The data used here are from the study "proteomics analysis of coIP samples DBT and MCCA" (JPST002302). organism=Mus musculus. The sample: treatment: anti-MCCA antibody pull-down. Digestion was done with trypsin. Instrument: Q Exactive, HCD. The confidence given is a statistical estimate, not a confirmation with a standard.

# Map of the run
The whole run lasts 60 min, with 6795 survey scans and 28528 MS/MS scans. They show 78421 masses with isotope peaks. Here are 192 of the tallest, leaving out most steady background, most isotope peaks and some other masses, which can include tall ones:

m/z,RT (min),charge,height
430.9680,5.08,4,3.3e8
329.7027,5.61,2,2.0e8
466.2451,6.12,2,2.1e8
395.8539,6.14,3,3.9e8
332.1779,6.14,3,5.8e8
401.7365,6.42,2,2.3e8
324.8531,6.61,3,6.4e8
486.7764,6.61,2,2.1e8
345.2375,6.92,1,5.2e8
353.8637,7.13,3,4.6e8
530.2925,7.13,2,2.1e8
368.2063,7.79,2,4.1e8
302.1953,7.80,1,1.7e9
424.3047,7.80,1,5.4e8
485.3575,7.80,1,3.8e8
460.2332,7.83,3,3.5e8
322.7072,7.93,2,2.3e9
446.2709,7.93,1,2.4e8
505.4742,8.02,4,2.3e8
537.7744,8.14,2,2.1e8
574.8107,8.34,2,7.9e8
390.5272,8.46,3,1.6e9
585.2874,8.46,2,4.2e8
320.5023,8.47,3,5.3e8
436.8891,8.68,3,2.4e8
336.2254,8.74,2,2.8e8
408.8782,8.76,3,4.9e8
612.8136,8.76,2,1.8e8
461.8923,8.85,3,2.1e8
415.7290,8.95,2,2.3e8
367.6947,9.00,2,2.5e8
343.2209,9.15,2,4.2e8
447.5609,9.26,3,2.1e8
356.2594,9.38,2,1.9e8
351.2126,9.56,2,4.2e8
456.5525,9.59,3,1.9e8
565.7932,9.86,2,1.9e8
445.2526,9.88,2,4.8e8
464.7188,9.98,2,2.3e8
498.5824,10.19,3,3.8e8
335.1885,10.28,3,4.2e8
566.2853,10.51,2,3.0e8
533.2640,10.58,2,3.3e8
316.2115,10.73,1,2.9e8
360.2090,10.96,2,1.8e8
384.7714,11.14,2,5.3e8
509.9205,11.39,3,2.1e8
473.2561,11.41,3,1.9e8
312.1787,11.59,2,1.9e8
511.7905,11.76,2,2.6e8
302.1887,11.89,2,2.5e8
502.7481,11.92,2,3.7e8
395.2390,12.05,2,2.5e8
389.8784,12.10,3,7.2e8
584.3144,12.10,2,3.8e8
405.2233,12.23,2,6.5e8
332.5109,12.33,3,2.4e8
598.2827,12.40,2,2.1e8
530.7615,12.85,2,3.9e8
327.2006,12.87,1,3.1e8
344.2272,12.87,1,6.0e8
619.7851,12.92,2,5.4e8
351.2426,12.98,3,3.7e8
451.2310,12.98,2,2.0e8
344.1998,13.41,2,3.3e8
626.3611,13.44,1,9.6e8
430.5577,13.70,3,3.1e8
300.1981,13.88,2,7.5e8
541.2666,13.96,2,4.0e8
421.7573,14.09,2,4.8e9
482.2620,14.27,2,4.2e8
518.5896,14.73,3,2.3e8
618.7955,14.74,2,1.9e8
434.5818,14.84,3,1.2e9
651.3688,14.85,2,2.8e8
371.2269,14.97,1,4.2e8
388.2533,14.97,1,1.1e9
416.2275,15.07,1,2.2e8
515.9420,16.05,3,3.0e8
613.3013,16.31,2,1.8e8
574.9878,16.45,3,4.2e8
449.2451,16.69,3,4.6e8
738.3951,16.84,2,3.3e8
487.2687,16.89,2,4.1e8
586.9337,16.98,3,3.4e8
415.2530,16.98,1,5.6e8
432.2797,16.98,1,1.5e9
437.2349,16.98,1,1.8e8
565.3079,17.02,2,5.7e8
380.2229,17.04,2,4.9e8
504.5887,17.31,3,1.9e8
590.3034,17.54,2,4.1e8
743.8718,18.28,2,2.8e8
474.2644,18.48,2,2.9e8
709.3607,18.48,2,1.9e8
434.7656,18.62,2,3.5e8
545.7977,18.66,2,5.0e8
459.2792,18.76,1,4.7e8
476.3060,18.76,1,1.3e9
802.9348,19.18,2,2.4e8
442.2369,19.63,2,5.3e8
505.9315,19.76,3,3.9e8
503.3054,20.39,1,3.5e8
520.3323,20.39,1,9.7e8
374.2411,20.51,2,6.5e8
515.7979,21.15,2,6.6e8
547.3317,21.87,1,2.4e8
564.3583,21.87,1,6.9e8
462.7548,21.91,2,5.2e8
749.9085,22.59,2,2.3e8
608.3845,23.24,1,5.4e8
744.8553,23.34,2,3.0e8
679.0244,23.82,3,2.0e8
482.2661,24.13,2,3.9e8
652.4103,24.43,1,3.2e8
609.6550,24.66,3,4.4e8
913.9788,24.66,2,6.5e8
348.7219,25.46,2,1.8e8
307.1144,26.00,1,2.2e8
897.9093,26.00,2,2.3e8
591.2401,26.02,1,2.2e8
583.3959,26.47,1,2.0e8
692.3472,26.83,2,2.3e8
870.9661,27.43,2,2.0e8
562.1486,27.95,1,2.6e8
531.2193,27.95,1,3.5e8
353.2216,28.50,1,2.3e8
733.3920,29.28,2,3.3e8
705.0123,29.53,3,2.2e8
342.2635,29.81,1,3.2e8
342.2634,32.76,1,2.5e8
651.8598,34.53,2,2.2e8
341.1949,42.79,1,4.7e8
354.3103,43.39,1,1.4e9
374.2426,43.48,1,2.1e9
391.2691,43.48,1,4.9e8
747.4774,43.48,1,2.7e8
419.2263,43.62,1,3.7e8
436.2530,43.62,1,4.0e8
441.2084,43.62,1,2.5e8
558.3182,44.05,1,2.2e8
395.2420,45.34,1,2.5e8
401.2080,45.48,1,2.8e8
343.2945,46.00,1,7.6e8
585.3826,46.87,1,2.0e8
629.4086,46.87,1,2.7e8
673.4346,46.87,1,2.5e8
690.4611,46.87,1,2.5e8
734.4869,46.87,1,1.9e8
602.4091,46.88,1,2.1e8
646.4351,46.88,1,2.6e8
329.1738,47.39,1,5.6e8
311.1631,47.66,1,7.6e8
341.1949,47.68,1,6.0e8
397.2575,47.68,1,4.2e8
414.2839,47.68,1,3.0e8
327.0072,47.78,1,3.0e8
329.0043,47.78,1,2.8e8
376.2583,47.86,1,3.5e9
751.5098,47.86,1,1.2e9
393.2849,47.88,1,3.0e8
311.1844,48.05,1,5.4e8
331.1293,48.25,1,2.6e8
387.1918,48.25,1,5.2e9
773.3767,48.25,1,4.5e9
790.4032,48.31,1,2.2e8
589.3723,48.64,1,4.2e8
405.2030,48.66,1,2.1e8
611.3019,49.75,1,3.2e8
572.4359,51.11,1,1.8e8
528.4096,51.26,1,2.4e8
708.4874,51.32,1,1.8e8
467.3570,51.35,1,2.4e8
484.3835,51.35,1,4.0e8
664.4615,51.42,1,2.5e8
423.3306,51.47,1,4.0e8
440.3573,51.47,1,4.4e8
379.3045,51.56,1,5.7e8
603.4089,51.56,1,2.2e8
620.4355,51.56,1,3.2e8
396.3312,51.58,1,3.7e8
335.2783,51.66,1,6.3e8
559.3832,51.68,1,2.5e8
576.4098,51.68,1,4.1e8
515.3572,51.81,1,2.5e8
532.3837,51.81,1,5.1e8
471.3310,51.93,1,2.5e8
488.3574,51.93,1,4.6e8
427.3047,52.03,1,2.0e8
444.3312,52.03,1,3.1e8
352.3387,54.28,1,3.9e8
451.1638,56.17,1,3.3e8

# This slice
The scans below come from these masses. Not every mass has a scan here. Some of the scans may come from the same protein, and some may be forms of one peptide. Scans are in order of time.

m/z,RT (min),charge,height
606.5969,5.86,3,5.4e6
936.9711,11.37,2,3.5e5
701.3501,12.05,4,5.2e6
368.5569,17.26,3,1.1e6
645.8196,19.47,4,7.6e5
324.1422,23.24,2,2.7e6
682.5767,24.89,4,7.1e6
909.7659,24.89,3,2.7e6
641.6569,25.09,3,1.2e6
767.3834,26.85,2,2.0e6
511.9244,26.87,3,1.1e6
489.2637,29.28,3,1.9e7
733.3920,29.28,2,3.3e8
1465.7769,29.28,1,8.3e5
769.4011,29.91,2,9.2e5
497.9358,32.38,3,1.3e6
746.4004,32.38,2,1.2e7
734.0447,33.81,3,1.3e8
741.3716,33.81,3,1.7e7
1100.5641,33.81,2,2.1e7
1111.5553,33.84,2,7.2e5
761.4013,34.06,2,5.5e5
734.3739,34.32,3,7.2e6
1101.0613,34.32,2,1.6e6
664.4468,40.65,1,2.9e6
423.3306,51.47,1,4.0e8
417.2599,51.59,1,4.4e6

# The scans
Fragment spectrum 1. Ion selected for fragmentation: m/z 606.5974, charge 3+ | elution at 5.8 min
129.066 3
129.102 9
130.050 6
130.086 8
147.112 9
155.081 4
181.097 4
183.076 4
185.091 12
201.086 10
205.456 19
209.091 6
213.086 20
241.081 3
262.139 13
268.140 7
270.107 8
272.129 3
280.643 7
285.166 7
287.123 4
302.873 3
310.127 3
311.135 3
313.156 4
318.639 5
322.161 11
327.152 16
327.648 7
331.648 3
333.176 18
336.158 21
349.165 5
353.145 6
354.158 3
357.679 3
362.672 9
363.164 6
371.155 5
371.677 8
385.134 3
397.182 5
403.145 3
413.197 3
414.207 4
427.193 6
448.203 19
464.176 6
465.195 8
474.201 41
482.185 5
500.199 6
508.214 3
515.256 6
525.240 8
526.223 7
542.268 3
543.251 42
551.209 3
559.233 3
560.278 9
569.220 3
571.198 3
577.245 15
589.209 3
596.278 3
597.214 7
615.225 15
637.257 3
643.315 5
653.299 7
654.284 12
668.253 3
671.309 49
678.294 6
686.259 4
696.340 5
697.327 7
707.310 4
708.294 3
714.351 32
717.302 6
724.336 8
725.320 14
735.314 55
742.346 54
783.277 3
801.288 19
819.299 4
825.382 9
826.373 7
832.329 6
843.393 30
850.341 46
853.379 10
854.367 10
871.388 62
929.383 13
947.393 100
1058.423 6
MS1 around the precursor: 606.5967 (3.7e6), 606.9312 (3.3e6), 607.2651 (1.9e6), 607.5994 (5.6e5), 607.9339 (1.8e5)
Annotation: 129.10: y1-H2O; 130.09: y1-NH3; 147.11: y1; 183.08: int(AE-H2O); 185.09: int(PD-CO); 201.09: int(AE); 213.09: int(PD); 262.14: y2; 268.14: b2-NH3; 270.11: int(PDG); 272.13: b4++; 285.17: b2; 327.15: b5-H2O++; 327.65: b5-NH3++; 333.18: y3; 336.16: b5++; 362.67: b6-H2O++; 363.16: b6-NH3++; 371.16: int(PDGT); 371.68: b6++; 397.18: b3-NH3; 403.15: int(DGTE); 414.21: b3; 427.19: b7-H2O++; 448.20: y4; 465.20: y9-H2O++; 474.20: y9++; 500.20: int(PDGTE); 515.26: a4; 525.24: b4-H2O; 526.22: b4-NH3; 543.25: b4; 559.23: y5-H2O; 577.25: y5; 615.23: int(PDGTED); 643.32: a5; 653.30: b5-H2O; 654.28: b5-NH3; 671.31: b5; 678.29: y6; 714.35: a6; 717.30: y7-H2O; 724.34: b6-H2O; 725.32: b6-NH3; 735.31: y7; 742.35: b6; 832.33: y8-H2O; 843.39: a7; 850.34: y8; 853.38: b7-H2O; 854.37: b7-NH3; 871.39: b7; 929.38: y9-H2O; 947.39: y9; 1058.42: y10-H2O
Peptide call: QREEQAEPDGTEDADK
Match confidence: 0.99
Alternative assignments: none
Source protein: Myosin-6 (Myh6, Q02566)

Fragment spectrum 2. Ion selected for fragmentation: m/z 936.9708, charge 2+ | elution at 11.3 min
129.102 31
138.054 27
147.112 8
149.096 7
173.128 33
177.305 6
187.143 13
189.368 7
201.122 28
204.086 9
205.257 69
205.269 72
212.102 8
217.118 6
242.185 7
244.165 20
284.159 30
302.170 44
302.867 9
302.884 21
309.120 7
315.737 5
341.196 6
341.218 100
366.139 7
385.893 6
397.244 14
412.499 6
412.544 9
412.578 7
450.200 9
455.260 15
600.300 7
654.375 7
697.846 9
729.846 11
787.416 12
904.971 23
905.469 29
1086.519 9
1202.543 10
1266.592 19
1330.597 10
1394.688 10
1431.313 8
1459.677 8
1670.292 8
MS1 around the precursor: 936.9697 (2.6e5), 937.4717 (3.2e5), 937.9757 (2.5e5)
Annotation: 129.10: y1-H2O; 147.11: y1; 173.13: a2; 201.12: b2; 212.10: int(NP); 242.19: int(IK); 244.17: y2; 284.16: b3-H2O; 302.17: b3; 341.22: y3; 397.24: b4-H2O; 455.26: y4; 654.38: b6-H2O; 697.85: y12-CH4SO++; 729.85: y12++; 787.42: b7; 904.97: precursor-CH4SO++; 905.47: precursor-CH4SO++ isotope; 1086.52: y9; 1266.59: y11-CH4SO; 1330.60: y11; 1394.69: y12-CH4SO
Peptide call: TVTIKEDQVM(ox)QQ(deam)NPPK
Match confidence: 0.35
Alternative assignments: TVTIKEDQVM(ox)Q(deam)QNPPK 0.35; TVTIKEDQ(deam)VM(ox)QQNPPK 0.25
Source protein: Myosin-6 (Myh6, Q02566)

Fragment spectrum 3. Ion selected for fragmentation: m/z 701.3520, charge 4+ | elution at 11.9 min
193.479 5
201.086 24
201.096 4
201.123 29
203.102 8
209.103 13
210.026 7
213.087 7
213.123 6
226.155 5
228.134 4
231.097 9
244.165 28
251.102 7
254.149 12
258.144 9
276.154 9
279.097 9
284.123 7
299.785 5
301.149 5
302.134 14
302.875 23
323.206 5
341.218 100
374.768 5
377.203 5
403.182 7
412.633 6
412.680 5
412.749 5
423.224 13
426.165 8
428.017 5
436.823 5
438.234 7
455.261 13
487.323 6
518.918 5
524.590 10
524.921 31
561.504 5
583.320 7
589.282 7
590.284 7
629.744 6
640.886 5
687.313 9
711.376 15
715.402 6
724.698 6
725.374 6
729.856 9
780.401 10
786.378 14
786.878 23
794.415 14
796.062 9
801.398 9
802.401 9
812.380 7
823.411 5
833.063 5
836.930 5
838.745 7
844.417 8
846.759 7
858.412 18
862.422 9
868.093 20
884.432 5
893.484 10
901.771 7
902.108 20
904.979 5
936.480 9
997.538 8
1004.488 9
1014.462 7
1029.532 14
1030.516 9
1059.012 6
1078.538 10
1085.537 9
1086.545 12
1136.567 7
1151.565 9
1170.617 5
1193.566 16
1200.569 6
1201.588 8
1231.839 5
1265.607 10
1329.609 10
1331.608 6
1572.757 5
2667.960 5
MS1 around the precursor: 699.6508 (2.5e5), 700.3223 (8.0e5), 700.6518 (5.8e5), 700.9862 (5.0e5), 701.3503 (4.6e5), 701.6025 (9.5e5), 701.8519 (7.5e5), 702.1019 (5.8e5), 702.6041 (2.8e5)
Annotation: 201.12: b2; 226.16: y2-H2O; 228.13: y4++; 244.17: y2; 254.15: b3-H2O; 284.12: int(TAE-H2O); 301.15: int(N(deam)GK); 302.13: int(TAE); 323.21: y3-H2O; 341.22: y3; 403.18: int(TAET); 438.23: y4-NH3; 455.26: y4; 583.32: y5; 711.38: y6; 724.70: y19+++; 794.42: y7-CH4SO; 801.40: y21+++; 844.42: y22+++; 858.41: y7; 868.09: y23+++; 893.48: y8-CH4SO; 901.77: y24+++; 902.11: y24+++ isotope; 936.48: y16++; 1014.46: b10-H2O; 1085.54: y9; 1086.55: y19++; 1136.57: y10-CH4SO; 1200.57: y10; 1201.59: y21++; 1265.61: y11-CH4SO; 1329.61: y11
Peptide call: VTAETEN(deam)GKTVTIKEDQVM(ox)QQNPPK
Match confidence: 0.85
Alternative assignments: none of these 0.15
Source protein: Myosin-6 (Myh6, Q02566)

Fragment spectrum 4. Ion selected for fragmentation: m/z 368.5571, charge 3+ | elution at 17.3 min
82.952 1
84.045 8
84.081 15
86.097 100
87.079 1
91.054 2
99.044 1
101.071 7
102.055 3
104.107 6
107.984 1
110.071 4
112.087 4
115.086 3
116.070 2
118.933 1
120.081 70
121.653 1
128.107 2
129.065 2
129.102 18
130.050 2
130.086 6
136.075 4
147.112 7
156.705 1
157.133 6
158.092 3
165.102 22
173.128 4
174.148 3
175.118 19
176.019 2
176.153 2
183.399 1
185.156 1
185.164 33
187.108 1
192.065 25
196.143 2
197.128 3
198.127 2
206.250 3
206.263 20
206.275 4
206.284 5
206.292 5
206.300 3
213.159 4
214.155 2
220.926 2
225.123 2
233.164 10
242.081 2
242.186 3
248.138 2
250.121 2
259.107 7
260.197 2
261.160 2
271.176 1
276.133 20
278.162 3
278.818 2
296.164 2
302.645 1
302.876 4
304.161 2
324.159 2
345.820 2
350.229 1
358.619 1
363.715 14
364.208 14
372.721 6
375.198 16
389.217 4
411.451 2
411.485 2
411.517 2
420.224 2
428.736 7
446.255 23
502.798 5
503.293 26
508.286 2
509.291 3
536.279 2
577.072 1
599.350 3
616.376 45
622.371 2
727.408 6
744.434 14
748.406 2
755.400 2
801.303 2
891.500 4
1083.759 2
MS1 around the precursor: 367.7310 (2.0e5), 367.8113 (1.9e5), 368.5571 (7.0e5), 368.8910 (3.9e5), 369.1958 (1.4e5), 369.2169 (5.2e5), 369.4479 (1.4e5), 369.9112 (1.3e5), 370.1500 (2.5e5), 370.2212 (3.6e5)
Annotation: 84.05: Imm-E-H2O; 84.08: Imm-K-NH3; 86.10: Imm-L/I; 101.07: Imm-Q; 102.06: Imm-E; 112.09: Imm-R-NH3; 120.08: Imm-F; 158.09: y1-NH3; 175.12: y1; 185.16: a2; 213.16: b2; 233.16: int(IF-CO); 242.19: int(LK); 248.14: int(FQ-CO); 261.16: int(IF); 276.13: int(FQ); 304.16: y2; 363.72: y6-H2O++; 364.21: y6-NH3++; 372.72: y6++; 375.20: y3; 389.22: int(IFQ); 446.26: y7++; 502.80: y8++; 503.29: y4; 599.35: y5-NH3; 616.38: y5; 727.41: y6-NH3; 744.43: y6; 891.50: y7
Peptide call: VIFQLKAER
Match confidence: 0.99
Alternative assignments: none
Source protein: Myosin-6 (Myh6, Q02566) (or a close relative)

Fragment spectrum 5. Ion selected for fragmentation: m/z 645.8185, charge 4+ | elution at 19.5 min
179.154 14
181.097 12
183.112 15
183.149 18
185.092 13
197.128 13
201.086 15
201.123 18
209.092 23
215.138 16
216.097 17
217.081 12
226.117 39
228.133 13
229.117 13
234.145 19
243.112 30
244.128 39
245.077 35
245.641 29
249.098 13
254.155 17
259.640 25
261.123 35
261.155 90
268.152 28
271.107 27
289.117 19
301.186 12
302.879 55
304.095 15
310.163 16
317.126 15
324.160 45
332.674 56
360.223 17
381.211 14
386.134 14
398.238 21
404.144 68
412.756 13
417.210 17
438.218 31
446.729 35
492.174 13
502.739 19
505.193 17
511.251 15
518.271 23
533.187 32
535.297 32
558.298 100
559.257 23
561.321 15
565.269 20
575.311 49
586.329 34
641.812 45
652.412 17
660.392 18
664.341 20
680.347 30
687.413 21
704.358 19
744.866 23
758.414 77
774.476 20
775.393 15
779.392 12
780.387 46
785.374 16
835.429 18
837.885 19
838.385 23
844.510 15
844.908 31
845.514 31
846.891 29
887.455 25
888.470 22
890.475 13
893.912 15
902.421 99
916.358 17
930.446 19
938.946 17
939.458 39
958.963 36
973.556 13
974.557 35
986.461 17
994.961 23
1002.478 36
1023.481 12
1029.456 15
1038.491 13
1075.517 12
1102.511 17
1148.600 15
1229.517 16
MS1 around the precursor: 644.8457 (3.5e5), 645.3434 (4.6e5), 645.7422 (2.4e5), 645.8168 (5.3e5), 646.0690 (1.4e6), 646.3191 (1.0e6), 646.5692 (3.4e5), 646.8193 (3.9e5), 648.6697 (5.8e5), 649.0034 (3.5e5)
Annotation: 244.13: y2-NH3; 261.16: y2; 360.22: y3; 438.22: b7-NH3++; 446.73: b7++; 502.74: b8-NH3++; 511.25: b8++; 558.30: y5-NH3; 575.31: y5; 680.35: y12++; 704.36: y6; 744.87: y13++; 775.39: y7; 780.39: y14++; 837.89: b14-H2O++; 838.39: b14-NH3++; 844.91: y15++; 846.89: b14++; 888.47: y8; 930.45: b16-NH3++; 938.95: b16++; 986.46: y9-NH3; 994.96: b17-NH3++; 1038.49: b18-NH3++; 1075.52: b9-NH3; 1102.51: b19-NH3++
Peptide call: RVQHELEEAEERADIAESQVNK
Match confidence: 0.90
Alternative assignments: none
Source protein: a variant or close relative of Myosin-6 (Myh6, Q02566)

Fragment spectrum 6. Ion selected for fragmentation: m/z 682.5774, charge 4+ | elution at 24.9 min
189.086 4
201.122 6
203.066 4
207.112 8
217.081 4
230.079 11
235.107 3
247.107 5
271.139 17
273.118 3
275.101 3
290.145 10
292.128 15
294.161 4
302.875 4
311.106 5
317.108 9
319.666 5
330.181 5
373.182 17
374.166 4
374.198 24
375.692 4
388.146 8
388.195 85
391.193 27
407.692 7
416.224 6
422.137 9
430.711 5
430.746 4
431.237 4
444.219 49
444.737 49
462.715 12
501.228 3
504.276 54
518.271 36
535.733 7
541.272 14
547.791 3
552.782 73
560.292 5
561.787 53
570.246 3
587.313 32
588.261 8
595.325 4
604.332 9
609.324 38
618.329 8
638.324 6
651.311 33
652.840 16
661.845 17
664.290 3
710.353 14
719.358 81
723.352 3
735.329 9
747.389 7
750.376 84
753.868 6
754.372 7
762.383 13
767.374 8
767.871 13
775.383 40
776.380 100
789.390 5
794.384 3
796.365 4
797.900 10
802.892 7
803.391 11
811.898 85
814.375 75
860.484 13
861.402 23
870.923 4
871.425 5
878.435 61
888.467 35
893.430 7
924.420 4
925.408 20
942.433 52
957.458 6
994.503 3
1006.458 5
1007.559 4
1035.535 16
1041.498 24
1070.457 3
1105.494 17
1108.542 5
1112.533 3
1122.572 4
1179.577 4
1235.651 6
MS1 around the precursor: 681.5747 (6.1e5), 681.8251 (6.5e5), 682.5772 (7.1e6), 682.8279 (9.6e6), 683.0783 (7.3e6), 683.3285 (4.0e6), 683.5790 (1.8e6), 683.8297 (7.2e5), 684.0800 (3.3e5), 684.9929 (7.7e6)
Annotation: 189.09: int(SE-CO); 201.12: int(SI); 203.07: int(SD); 207.11: int(FS-CO); 217.08: int(SE); 230.08: int(DN); 235.11: int(FS); 271.14: b5++; 273.12: y2-NH3; 290.15: y2; 292.13: int(YQ); 311.11: int(YM(ox)); 317.11: int(SDN); 319.67: b6++; 373.18: b3; 374.17: y3-NH3; 375.69: y6-CH4SO++; 388.15: int(SDNA); 388.20: b7++; 391.19: y3; 407.69: y6++; 416.22: a4; 444.22: b4; 444.74: b8++; 462.72: y7-H2O++; 504.28: y4; 518.27: b9++; 541.27: b5; 552.78: b10-H2O++; 561.79: b10++; 587.31: y5-CH4SO; 609.32: b11-H2O++; 618.33: b11++; 638.32: b6; 651.31: y5; 652.84: b12-H2O++; 661.85: b12++; 710.35: b13-H2O++; 719.36: b13++; 747.39: a7; 750.38: y6-CH4SO; 767.37: b14-H2O++; 767.87: b14-NH3++; 775.38: b7; 776.38: b14++; 796.37: y6-H2O; 802.89: b15-H2O++; 803.39: b15-NH3++; 811.90: b15++; 814.38: y6; 878.44: y7-CH4SO; 888.47: b8; 893.43: b16++; 924.42: y7-H2O; 925.41: y7-NH3; 942.43: y7; 957.46: b17++; 1035.54: b9; 1041.50: y8-CH4SO; 1105.49: y8; 1112.53: y9-CH4SO; 1122.57: b10; 1235.65: b11
Peptide call: RSEAPPHIFSISDNAYQYM(ox)LTDR
Match confidence: 0.99
Alternative assignments: none
Source protein: Myosin-6 (Myh6, Q02566) (or a close relative)

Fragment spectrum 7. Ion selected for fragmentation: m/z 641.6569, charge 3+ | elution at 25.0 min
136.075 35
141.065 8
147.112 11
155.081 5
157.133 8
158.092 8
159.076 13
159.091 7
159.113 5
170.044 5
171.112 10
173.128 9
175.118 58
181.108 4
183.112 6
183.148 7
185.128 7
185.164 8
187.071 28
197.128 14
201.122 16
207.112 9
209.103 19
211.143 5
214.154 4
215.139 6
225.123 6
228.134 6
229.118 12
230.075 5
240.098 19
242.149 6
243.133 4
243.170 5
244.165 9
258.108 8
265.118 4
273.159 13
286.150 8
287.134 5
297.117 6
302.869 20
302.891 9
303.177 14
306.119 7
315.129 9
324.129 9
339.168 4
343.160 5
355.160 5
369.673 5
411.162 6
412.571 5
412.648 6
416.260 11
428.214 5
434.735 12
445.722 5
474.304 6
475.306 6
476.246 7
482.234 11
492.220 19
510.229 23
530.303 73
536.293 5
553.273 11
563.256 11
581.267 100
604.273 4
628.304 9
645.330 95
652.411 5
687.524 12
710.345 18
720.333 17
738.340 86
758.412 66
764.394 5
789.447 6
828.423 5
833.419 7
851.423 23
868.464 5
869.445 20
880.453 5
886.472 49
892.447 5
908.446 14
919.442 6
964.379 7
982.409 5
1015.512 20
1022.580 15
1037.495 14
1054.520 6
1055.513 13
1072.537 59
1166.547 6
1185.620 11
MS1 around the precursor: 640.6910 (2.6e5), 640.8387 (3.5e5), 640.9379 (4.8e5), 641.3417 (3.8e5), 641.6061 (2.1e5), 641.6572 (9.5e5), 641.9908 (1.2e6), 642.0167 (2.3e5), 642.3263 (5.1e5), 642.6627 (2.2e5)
Annotation: 158.09: y1-NH3; 159.08: int(AD-CO); 171.11: int(VA); 173.13: int(TV-CO); 175.12: y1; 181.11: a2; 183.11: int(TV-H2O); 187.07: int(AD); 201.12: int(TV); 209.10: b2; 214.15: int(QI-CO); 228.13: int(NL); 229.12: int(ID); 230.08: int(DN); 240.10: int(EQ-H2O); 242.15: int(QI); 258.11: int(EQ); 286.15: y2-NH3; 297.12: int(GEQ-H2O); 303.18: y2; 306.12: b3-H2O; 315.13: int(GEQ); 324.13: b3; 343.16: int(IDN); 369.67: b7++; 416.26: y3; 428.21: int(LGEQ); 434.74: y7-H2O++; 445.72: b9-H2O++; 530.30: y4; 628.30: y5-NH3; 645.33: y5; 710.35: a7; 720.33: b7-H2O; 738.34: b7; 758.41: y6; 833.42: b8-H2O; 851.42: b8; 868.46: y7-H2O; 869.45: y7-NH3; 880.45: a9; 886.47: y7; 908.45: b9; 1015.51: y8; 1037.50: b10; 1054.52: y9-H2O; 1055.51: y9-NH3; 1072.54: y9; 1185.62: y10
Peptide call: HADTVAE(me)LGEQIDNLQR
Match confidence: 0.80
Alternative assignments: none of these 0.20
Source protein: a variant or close relative of Myosin-6 (Myh6, Q02566), if the peptide is right

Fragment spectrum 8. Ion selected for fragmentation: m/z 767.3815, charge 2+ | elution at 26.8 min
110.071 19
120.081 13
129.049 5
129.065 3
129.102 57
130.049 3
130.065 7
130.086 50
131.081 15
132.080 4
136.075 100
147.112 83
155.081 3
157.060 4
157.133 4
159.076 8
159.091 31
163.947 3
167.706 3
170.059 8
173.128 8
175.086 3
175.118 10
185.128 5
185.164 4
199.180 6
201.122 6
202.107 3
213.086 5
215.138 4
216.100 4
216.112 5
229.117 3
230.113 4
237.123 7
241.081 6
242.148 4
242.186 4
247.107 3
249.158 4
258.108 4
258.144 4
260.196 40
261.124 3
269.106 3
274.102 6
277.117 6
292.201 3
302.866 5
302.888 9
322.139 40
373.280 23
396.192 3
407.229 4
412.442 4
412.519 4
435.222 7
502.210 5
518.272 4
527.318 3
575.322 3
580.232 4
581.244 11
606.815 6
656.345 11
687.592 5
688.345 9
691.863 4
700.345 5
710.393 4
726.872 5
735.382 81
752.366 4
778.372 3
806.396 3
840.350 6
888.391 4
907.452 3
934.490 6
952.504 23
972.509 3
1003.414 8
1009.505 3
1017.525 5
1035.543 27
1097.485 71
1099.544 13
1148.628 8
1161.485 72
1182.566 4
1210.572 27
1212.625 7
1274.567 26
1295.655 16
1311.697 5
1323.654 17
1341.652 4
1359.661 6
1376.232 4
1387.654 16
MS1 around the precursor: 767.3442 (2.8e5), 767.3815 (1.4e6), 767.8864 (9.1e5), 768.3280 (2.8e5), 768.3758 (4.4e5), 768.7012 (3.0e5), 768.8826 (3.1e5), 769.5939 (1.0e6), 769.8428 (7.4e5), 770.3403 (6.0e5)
Annotation: 129.10: y1-H2O; 130.09: y1-NH3; 131.08: a2; 136.08: Imm-Y; 147.11: y1; 159.08: b2; 242.19: y2-H2O; 260.20: y2; 261.12: int(LM(ox)); 322.14: b3; 373.28: y3; 407.23: a4; 435.22: b4; 606.82: y11++; 656.35: y12-CH4SO++; 688.35: y12++; 735.38: precursor-CH4SO++; 752.37: b7; 934.49: y9-H2O; 952.50: y9; 1035.54: y10-CH4SO; 1097.49: b11-CH4SO; 1099.54: y10; 1148.63: y11-CH4SO; 1161.49: b11; 1210.57: b12-CH4SO; 1212.63: y11; 1274.57: b12; 1311.70: y12-CH4SO; 1323.65: b13-CH4SO; 1359.66: a13; 1387.65: b13
Peptide call: SAYLM(ox)GLNSADLLK with a sodium ion in place of a proton (+21.982 Da) (unlocalised)
Match confidence: 0.90
Alternative assignments: none
Source protein: Myosin-6 (Myh6, Q02566) (or a close relative)

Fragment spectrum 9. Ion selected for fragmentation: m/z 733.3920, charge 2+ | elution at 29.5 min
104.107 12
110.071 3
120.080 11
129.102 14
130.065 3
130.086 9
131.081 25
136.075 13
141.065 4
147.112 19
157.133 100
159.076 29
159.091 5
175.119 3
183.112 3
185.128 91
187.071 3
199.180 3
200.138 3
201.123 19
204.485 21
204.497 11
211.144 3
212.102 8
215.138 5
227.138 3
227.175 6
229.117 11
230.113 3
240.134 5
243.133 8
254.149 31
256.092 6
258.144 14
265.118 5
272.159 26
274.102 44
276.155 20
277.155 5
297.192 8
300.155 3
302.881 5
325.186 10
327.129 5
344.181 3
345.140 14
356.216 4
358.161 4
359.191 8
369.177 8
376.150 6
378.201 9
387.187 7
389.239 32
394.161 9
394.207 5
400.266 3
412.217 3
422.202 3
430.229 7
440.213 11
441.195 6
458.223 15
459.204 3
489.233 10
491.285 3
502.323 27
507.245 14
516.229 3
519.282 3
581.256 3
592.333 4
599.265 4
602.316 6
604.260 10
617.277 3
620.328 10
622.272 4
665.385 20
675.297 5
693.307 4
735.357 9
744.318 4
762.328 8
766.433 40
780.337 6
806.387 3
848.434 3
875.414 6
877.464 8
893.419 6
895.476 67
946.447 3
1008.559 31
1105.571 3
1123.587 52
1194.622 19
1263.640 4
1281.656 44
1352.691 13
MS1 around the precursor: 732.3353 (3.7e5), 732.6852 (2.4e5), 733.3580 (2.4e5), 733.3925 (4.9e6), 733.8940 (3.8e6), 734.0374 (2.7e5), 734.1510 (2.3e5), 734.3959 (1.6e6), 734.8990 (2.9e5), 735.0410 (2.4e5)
Annotation: 129.10: y1-H2O; 130.09: y1-NH3; 131.08: int(AS-CO); 136.08: Imm-Y; 141.07: int(AS-H2O); 147.11: y1; 157.13: a2; 159.08: int(AS); 185.13: b2; 187.07: int(AD); 199.18: int(LL-CO); 201.12: int(DI-CO); 212.10: int(ASA-H2O); 215.14: int(IE-CO); 227.18: int(LL); 229.12: int(DI); 230.11: int(ASA); 243.13: int(IE); 254.15: b3-H2O; 256.09: int(SAD-H2O); 258.14: y2-H2O; 265.12: int(TY); 272.16: b3; 274.10: int(SAD); 276.16: y2; 277.16: int(YL); 300.16: int(ADI); 325.19: b4-H2O; 344.18: int(IET); 345.14: int(ASAD); 356.22: int(LLE); 358.16: int(DIE); 376.15: int(ETY-H2O); 378.20: int(TYL); 387.19: int(SADI); 389.24: y3; 394.16: int(ETY); 430.23: a5; 440.21: b5-H2O; 458.22: b5; 459.20: int(DIET); 491.29: int(TYLL); 502.32: y4; 507.25: int(IETY); 519.28: int(YLLE); 665.39: y5; 766.43: y6; 877.46: y7-H2O; 895.48: y7; 946.45: b9-H2O; 1008.56: y8; 1105.57: y9-H2O; 1123.59: y9; 1194.62: y10; 1263.64: y11-H2O; 1281.66: y11; 1352.69: y12
Peptide call: LASADIETYLLEK
Match confidence: 0.99
Alternative assignments: none
Source protein: Myosin-6 (Myh6, Q02566) (or a close relative)

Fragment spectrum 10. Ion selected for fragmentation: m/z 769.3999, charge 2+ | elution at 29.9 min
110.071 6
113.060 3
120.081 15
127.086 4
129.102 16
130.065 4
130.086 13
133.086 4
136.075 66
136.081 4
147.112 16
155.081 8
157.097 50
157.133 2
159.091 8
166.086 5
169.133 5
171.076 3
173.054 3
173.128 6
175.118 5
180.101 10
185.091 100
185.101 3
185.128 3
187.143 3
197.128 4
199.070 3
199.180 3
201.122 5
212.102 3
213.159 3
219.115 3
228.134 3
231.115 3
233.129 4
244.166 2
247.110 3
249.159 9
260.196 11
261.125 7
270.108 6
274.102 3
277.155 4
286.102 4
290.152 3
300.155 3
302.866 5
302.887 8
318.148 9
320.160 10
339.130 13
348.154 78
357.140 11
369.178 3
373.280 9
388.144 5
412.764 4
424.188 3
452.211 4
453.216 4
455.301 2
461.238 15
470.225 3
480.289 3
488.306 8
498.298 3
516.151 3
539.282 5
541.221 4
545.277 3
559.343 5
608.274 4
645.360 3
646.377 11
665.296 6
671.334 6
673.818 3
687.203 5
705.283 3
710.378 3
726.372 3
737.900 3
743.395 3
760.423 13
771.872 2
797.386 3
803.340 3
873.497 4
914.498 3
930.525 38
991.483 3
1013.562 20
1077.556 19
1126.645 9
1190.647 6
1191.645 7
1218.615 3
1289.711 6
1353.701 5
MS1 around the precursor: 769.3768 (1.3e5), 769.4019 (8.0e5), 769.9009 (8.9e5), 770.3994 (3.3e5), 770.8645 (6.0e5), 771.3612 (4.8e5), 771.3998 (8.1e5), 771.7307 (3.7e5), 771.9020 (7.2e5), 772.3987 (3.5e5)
Against scan 8, the neutral mass is about 4.04 Da heavier. Recurring here: scan 8's y1, y2 and y3.
Annotation: 129.10: y1-H2O; 130.09: y1-NH3; 136.08: Imm-Y; 147.11: y1; 157.10: a2; 185.09: b2; 228.13: int(LN); 249.16: int(YL-CO); 260.20: y2; 261.13: int(LM(ox)); 274.10: int(SAD); 277.16: int(YL); 300.16: int(ADL); 318.15: int(LM(ox)G); 320.16: a3; 348.15: b3; 373.28: y3; 388.14: int(NSAD); 424.19: int(YLM(ox)); 461.24: b4; 488.31: y4; 539.28: y10++; 559.34: y5; 608.27: b5; 646.38: y6; 665.30: b6; 743.40: y7-NH3; 760.42: y7; 873.50: y8; 930.53: y9; 1013.56: y10-CH4SO; 1077.56: y10; 1126.65: y11-CH4SO; 1190.65: y11; 1191.65: y11 isotope; 1289.71: y12-CH4SO; 1353.70: y12
Peptide call: (+26)-SAYLM(ox)GLNSADLLK
Match confidence: 0.85
Alternative assignments: none of these 0.15
Source protein: Myosin-6 (Myh6, Q02566) (or a close relative)

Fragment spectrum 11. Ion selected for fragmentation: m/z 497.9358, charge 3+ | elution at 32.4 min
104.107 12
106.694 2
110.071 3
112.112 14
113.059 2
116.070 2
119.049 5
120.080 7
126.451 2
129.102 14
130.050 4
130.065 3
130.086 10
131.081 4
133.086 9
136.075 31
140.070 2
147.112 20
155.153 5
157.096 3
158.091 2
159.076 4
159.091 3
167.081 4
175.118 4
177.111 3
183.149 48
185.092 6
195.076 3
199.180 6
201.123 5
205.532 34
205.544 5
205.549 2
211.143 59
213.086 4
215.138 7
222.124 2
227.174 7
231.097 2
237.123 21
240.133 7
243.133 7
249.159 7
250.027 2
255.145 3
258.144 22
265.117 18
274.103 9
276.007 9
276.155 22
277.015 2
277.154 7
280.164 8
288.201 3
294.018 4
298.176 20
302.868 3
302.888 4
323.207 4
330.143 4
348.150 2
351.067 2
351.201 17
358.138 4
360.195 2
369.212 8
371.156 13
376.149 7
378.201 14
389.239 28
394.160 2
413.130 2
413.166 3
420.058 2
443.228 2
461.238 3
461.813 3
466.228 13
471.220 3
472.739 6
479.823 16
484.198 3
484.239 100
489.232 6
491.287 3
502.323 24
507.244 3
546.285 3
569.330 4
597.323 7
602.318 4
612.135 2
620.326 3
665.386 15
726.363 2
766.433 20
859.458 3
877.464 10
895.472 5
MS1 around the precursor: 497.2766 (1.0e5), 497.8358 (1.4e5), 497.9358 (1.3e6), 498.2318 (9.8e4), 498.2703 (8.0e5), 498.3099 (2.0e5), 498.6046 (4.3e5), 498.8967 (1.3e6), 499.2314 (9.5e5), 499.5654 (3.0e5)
Against scan 9, this peptide measures about 26.02 Da heavier. The peaks in common include that scan's y1, y2, y3, y4, y5, y6 and y7. Shifted by that mass: scan 9's b2 to 211.14, b3 to 298.18, b5 to 484.24.
Annotation: 112.11: a1; 129.10: y1-H2O; 130.09: y1-NH3; 131.08: int(AS-CO); 136.08: Imm-Y; 147.11: y1; 159.08: int(AS); 183.15: a2; 199.18: int(LL-CO); 211.14: b2; 213.09: int(ET-H2O); 215.14: int(IE-CO); 227.17: int(LL); 231.10: int(ET); 237.12: int(TY-CO); 243.13: int(IE); 249.16: int(YL-CO); 258.14: y2-H2O; 265.12: int(TY); 274.10: int(SAD); 276.16: y2; 277.15: int(YL); 280.16: b3-H2O; 298.18: b3; 351.20: b4-H2O; 369.21: b4; 376.15: int(ETY-H2O); 378.20: int(TYL); 389.24: y3; 394.16: int(ETY); 466.23: b5-H2O; 484.24: b5; 491.29: int(TYLL); 502.32: y4; 507.24: int(IETY); 569.33: a6; 597.32: b6; 665.39: y5; 726.36: b7; 766.43: y6; 877.46: y7-H2O; 895.47: y7
Peptide call: (+26)-LASADIETYLLEK
Match confidence: 0.90
Alternative assignments: none
Source protein: Myosin-6 (Myh6, Q02566) (or a close relative)

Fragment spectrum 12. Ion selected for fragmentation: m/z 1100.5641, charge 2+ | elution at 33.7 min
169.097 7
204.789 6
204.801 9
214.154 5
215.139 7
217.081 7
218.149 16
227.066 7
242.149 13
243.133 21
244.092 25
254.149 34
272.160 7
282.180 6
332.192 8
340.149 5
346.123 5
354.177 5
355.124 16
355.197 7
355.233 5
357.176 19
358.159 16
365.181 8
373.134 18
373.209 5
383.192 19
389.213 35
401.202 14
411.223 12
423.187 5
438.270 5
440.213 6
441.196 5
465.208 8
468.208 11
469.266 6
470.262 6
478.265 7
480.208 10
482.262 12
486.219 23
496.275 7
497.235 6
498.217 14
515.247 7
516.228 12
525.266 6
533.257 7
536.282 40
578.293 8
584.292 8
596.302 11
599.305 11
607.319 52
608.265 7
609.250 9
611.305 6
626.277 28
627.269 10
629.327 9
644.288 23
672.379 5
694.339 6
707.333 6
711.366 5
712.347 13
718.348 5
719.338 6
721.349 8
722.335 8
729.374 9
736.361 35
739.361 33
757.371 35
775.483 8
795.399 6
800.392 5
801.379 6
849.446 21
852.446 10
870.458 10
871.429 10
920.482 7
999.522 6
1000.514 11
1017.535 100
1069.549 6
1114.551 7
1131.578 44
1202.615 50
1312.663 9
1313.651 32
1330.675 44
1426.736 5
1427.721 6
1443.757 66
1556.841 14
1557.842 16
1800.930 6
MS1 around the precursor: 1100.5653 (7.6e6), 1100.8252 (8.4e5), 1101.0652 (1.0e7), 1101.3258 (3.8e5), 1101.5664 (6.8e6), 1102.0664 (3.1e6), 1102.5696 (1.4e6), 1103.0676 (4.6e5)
Annotation: 169.10: int(PA); 214.15: int(QI-CO); 215.14: int(TL); 218.15: y2; 242.15: int(QI); 243.13: int(LE); 244.09: int(DQ); 254.15: b3-H2O; 272.16: b3; 282.18: int(PAL); 332.19: y3; 340.15: int(LED-H2O); 354.18: int(ANPA); 355.12: int(EDQ-H2O); 355.23: int(QII); 357.18: int(DQI); 358.16: int(LED); 373.13: int(EDQ); 373.21: a4; 383.19: b4-H2O; 389.21: y4; 401.20: b4; 411.22: int(PALE); 470.26: int(DQII); 482.26: int(PALEA); 486.22: int(LEDQ); 498.22: b5-H2O; 516.23: b5; 536.28: y5; 607.32: y6; 626.28: b6-H2O; 629.33: int(PALEAF); 644.29: b6; 718.35: y7-H2O; 719.34: y7-NH3; 729.37: a7; 736.36: y7; 739.36: b7-H2O; 757.37: b7; 849.45: y8; 852.45: b8-H2O; 870.46: b8; 920.48: y9; 999.52: y10-H2O; 1000.51: y10-NH3; 1017.54: y10; 1069.55: b10; 1114.55: y11-NH3; 1131.58: y11; 1202.62: y12; 1312.66: y13-H2O; 1313.65: y13-NH3; 1330.68: y13; 1426.74: y14-NH3; 1443.76: y14; 1556.84: y15; 1557.84: y15 isotope
Peptide call: GTLEDQIIQANPALEAFGNAK
Match confidence: 0.99
Alternative assignments: none
Source protein: Myosin-6 (Myh6, Q02566) (or a close relative)

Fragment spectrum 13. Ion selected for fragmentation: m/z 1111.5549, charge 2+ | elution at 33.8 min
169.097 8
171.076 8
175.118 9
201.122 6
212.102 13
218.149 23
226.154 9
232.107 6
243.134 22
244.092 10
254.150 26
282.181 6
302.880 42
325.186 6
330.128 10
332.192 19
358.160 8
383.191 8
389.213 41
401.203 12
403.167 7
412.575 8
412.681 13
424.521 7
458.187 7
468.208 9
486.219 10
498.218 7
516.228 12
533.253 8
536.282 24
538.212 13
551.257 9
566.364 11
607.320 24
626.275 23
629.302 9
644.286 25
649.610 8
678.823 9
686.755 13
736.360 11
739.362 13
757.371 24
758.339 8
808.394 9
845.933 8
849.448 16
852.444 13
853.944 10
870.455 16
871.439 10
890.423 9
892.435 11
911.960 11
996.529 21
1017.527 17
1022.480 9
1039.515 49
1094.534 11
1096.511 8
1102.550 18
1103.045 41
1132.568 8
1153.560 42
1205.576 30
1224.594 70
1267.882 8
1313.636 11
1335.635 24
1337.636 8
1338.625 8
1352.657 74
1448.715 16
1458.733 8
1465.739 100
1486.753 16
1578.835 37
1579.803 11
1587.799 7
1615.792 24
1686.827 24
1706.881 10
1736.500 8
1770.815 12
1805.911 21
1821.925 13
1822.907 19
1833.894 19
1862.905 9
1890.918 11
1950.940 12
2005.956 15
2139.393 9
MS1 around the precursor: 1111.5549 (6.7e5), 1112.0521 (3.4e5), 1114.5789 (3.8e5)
Annotation: nothing assigned
Peptide call: none found

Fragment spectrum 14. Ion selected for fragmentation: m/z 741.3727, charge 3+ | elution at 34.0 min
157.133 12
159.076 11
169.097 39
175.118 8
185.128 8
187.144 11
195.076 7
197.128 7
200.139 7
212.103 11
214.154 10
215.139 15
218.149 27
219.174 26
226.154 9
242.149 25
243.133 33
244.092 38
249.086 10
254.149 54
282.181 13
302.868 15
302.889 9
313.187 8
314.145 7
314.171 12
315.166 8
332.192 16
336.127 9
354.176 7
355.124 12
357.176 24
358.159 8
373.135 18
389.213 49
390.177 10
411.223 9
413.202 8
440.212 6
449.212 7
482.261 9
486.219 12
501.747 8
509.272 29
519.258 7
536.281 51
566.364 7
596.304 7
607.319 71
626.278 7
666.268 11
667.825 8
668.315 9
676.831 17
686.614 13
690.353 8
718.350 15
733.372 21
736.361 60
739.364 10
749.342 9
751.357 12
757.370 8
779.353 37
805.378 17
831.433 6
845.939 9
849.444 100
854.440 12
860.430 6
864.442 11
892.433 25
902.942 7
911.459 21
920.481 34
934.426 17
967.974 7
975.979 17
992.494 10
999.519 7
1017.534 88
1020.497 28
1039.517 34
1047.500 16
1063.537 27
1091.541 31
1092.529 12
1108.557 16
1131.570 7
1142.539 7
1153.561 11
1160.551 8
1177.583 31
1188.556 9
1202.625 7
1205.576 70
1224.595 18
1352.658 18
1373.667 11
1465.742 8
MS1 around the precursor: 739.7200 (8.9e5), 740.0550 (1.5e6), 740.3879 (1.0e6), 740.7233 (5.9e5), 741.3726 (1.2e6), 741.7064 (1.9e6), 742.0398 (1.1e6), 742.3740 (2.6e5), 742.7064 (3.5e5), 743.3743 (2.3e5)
Annotation: nothing assigned
Peptide call: no reliable match

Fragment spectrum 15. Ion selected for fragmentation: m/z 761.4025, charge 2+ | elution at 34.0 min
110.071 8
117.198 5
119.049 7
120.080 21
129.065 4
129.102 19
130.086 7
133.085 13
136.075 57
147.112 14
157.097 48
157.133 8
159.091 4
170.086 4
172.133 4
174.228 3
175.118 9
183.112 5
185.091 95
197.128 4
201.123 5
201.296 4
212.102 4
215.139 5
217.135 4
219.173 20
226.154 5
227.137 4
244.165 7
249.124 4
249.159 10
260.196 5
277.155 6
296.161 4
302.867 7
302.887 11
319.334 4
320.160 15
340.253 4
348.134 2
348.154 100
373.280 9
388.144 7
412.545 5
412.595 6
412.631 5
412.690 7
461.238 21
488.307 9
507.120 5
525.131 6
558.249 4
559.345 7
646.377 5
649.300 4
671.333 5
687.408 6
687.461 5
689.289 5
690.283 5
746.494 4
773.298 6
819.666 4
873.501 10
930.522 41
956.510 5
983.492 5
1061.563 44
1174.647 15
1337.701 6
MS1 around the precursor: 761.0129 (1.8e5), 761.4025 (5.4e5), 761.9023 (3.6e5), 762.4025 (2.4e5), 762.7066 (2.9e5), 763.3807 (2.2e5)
Compared with scan 10, the neutral mass is about 15.99 Da lighter. Shared peaks include scan 10's y1, y2, y3, y4, y5, y6, y8 and y9. Shifted by that mass: that scan's b6 to 649.30, y10 to 1061.56, y11 to 1174.65, y12 to 1337.70.
Annotation: 129.10: y1-H2O; 130.09: y1-NH3; 136.08: Imm-Y; 147.11: y1; 157.10: a2; 185.09: b2; 249.16: int(YL-CO); 260.20: y2; 277.16: int(YL); 320.16: a3; 348.15: b3; 373.28: y3; 388.14: int(NSAD); 461.24: b4; 488.31: y4; 559.35: y5; 646.38: y6; 649.30: b6; 873.50: y8; 930.52: y9; 1061.56: y10; 1174.65: y11; 1337.70: y12
Peptide call: (+26)-SAYLMGLNSADLLK
Match confidence: 0.85
Alternative assignments: none of these 0.15
Source protein: Myosin-6 (Myh6, Q02566) (or a close relative)

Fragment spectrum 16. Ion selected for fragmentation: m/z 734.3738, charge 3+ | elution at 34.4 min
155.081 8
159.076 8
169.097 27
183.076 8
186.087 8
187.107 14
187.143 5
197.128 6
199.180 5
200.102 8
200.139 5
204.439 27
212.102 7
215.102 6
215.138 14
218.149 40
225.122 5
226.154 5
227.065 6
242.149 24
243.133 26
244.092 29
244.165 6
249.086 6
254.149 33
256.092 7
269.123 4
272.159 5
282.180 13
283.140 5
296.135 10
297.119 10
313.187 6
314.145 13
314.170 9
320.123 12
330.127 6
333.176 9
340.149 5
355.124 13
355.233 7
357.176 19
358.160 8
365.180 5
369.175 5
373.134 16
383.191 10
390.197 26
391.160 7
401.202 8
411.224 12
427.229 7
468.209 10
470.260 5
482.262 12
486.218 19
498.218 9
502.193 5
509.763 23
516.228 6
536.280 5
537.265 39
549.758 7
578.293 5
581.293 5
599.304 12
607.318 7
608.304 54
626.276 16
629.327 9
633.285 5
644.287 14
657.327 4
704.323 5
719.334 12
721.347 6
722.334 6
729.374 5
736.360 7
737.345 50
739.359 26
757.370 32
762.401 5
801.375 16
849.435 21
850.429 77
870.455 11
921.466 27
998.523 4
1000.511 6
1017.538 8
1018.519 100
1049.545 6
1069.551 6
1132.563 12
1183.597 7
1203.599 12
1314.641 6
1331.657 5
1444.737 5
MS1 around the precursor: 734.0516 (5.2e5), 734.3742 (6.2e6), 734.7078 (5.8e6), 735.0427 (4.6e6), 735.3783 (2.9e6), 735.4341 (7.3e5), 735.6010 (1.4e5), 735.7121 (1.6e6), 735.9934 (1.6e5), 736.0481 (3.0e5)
Against scan 12, this peptide measures about 0.99 Da heavier. Shared peaks include scan 12's b3, b4, b5, b6, b7, b8, b10 and y2. Shifted by that mass: scan 12's y3 to 333.18, y4 to 390.20, y5 to 537.27, y6 to 608.30, y7 to 737.35.
Annotation: 159.08: b2; 169.10: int(PA); 186.09: int(AN); 187.14: int(TL-CO); 197.13: int(TL-H2O); 200.10: int(QA); 200.14: y2-H2O; 212.10: int(NP); 215.14: int(TL); 218.15: y2; 225.12: int(LE-H2O); 242.15: int(QI); 243.13: int(LE); 244.09: int(DQ); 244.17: a3; 254.15: b3-H2O; 272.16: b3; 282.18: int(PAL); 283.14: int(ANP); 313.19: int(IQA); 314.15: int(QAN); 314.17: int(ALE); 320.12: int(FGN(deam)); 333.18: y3; 340.15: int(LED-H2O); 355.12: int(EDQ-H2O); 355.23: int(QII); 357.18: int(DQI); 358.16: int(LED); 369.18: y7++; 373.13: int(EDQ); 383.19: b4-H2O; 390.20: y4; 391.16: int(AFGN(deam)); 401.20: b4; 411.22: int(PALE); 427.23: int(IQAN); 470.26: int(DQII); 482.26: int(PALEA); 486.22: int(LEDQ); 498.22: b5-H2O; 509.76: y10++; 516.23: b5; 537.27: y5; 608.30: y6; 626.28: b6-H2O; 629.33: int(PALEAF); 644.29: b6; 657.33: y13-H2O++; 719.33: y7-H2O; 729.37: a7; 737.35: y7; 739.36: b7-H2O; 757.37: b7; 850.43: y8; 870.46: b8; 921.47: y9; 1000.51: y10-H2O; 1018.52: y10; 1069.55: b10; 1132.56: y11; 1183.60: b11; 1203.60: y12; 1314.64: y13-NH3; 1331.66: y13; 1444.74: y14
Peptide call: GTLEDQIIQANPALEAFGN(deam)AK
Match confidence: 0.99
Alternative assignments: none
Source protein: Myosin-6 (Myh6, Q02566) (or a close relative)

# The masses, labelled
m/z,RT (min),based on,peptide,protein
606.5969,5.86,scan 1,QREEQAEPDGTEDADK,Myh6
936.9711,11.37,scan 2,TVTIKEDQVM(ox)QQ(deam)NPPK (site uncertain),Myh6
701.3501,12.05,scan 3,VTAETEN(deam)GKTVTIKEDQVM(ox)QQNPPK,Myh6
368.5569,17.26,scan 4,VIFQLKAER,Myh6 (or a close relative)
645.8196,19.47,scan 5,RVQHELEEAEERADIAESQVNK,a variant or close relative of Myh6
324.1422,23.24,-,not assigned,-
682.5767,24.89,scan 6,RSEAPPHIFSISDNAYQYM(ox)LTDR,Myh6 (or a close relative)
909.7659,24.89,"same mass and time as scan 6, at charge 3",RSEAPPHIFSISDNAYQYM(ox)LTDR,Myh6 (or a close relative)
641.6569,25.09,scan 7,HADTVAE(me)LGEQIDNLQR (uncertain),"a variant or close relative of Myh6, if the peptide is right"
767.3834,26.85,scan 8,"SAYLM(ox)GLNSADLLK plus a sodium ion in place of a proton (+21.982 Da), site not determined",Myh6 (or a close relative)
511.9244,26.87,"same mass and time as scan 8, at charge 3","SAYLM(ox)GLNSADLLK and a sodium ion in place of a proton (+21.982 Da), position not fixed by the fragments",Myh6 (or a close relative)
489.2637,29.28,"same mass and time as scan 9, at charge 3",LASADIETYLLEK,Myh6 (or a close relative)
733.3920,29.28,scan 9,LASADIETYLLEK,Myh6 (or a close relative)
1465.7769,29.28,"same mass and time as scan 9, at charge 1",LASADIETYLLEK,Myh6 (or a close relative)
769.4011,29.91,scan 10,(+26)-SAYLM(ox)GLNSADLLK,Myh6 (or a close relative)
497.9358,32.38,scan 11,(+26)-LASADIETYLLEK,Myh6 (or a close relative)
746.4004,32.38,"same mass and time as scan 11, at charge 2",(+26)-LASADIETYLLEK,Myh6 (or a close relative)
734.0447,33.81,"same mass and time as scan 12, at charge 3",GTLEDQIIQANPALEAFGNAK,Myh6 (or a close relative)
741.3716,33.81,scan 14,not assigned,-
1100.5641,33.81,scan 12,GTLEDQIIQANPALEAFGNAK,Myh6 (or a close relative)
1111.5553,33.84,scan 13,not assigned,-
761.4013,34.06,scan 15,(+26)-SAYLMGLNSADLLK,Myh6 (or a close relative)
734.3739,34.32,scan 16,GTLEDQIIQANPALEAFGN(deam)AK,Myh6 (or a close relative)
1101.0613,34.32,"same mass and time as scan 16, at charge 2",GTLEDQIIQANPALEAFGN(deam)AK,Myh6 (or a close relative)
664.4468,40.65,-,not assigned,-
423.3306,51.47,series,"probably an ethoxylated polymer, in a series 44.026 Da apart in neutral mass",-
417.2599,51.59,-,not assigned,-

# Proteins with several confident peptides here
- Scans 1, 2, 3, 4, 5, 6, 8, 9, 10, 11, 12, 15 and 16: 9 peptides of Myosin-6 (Myh6, Q02566) or of its close relatives. Scan 7 may belong here too.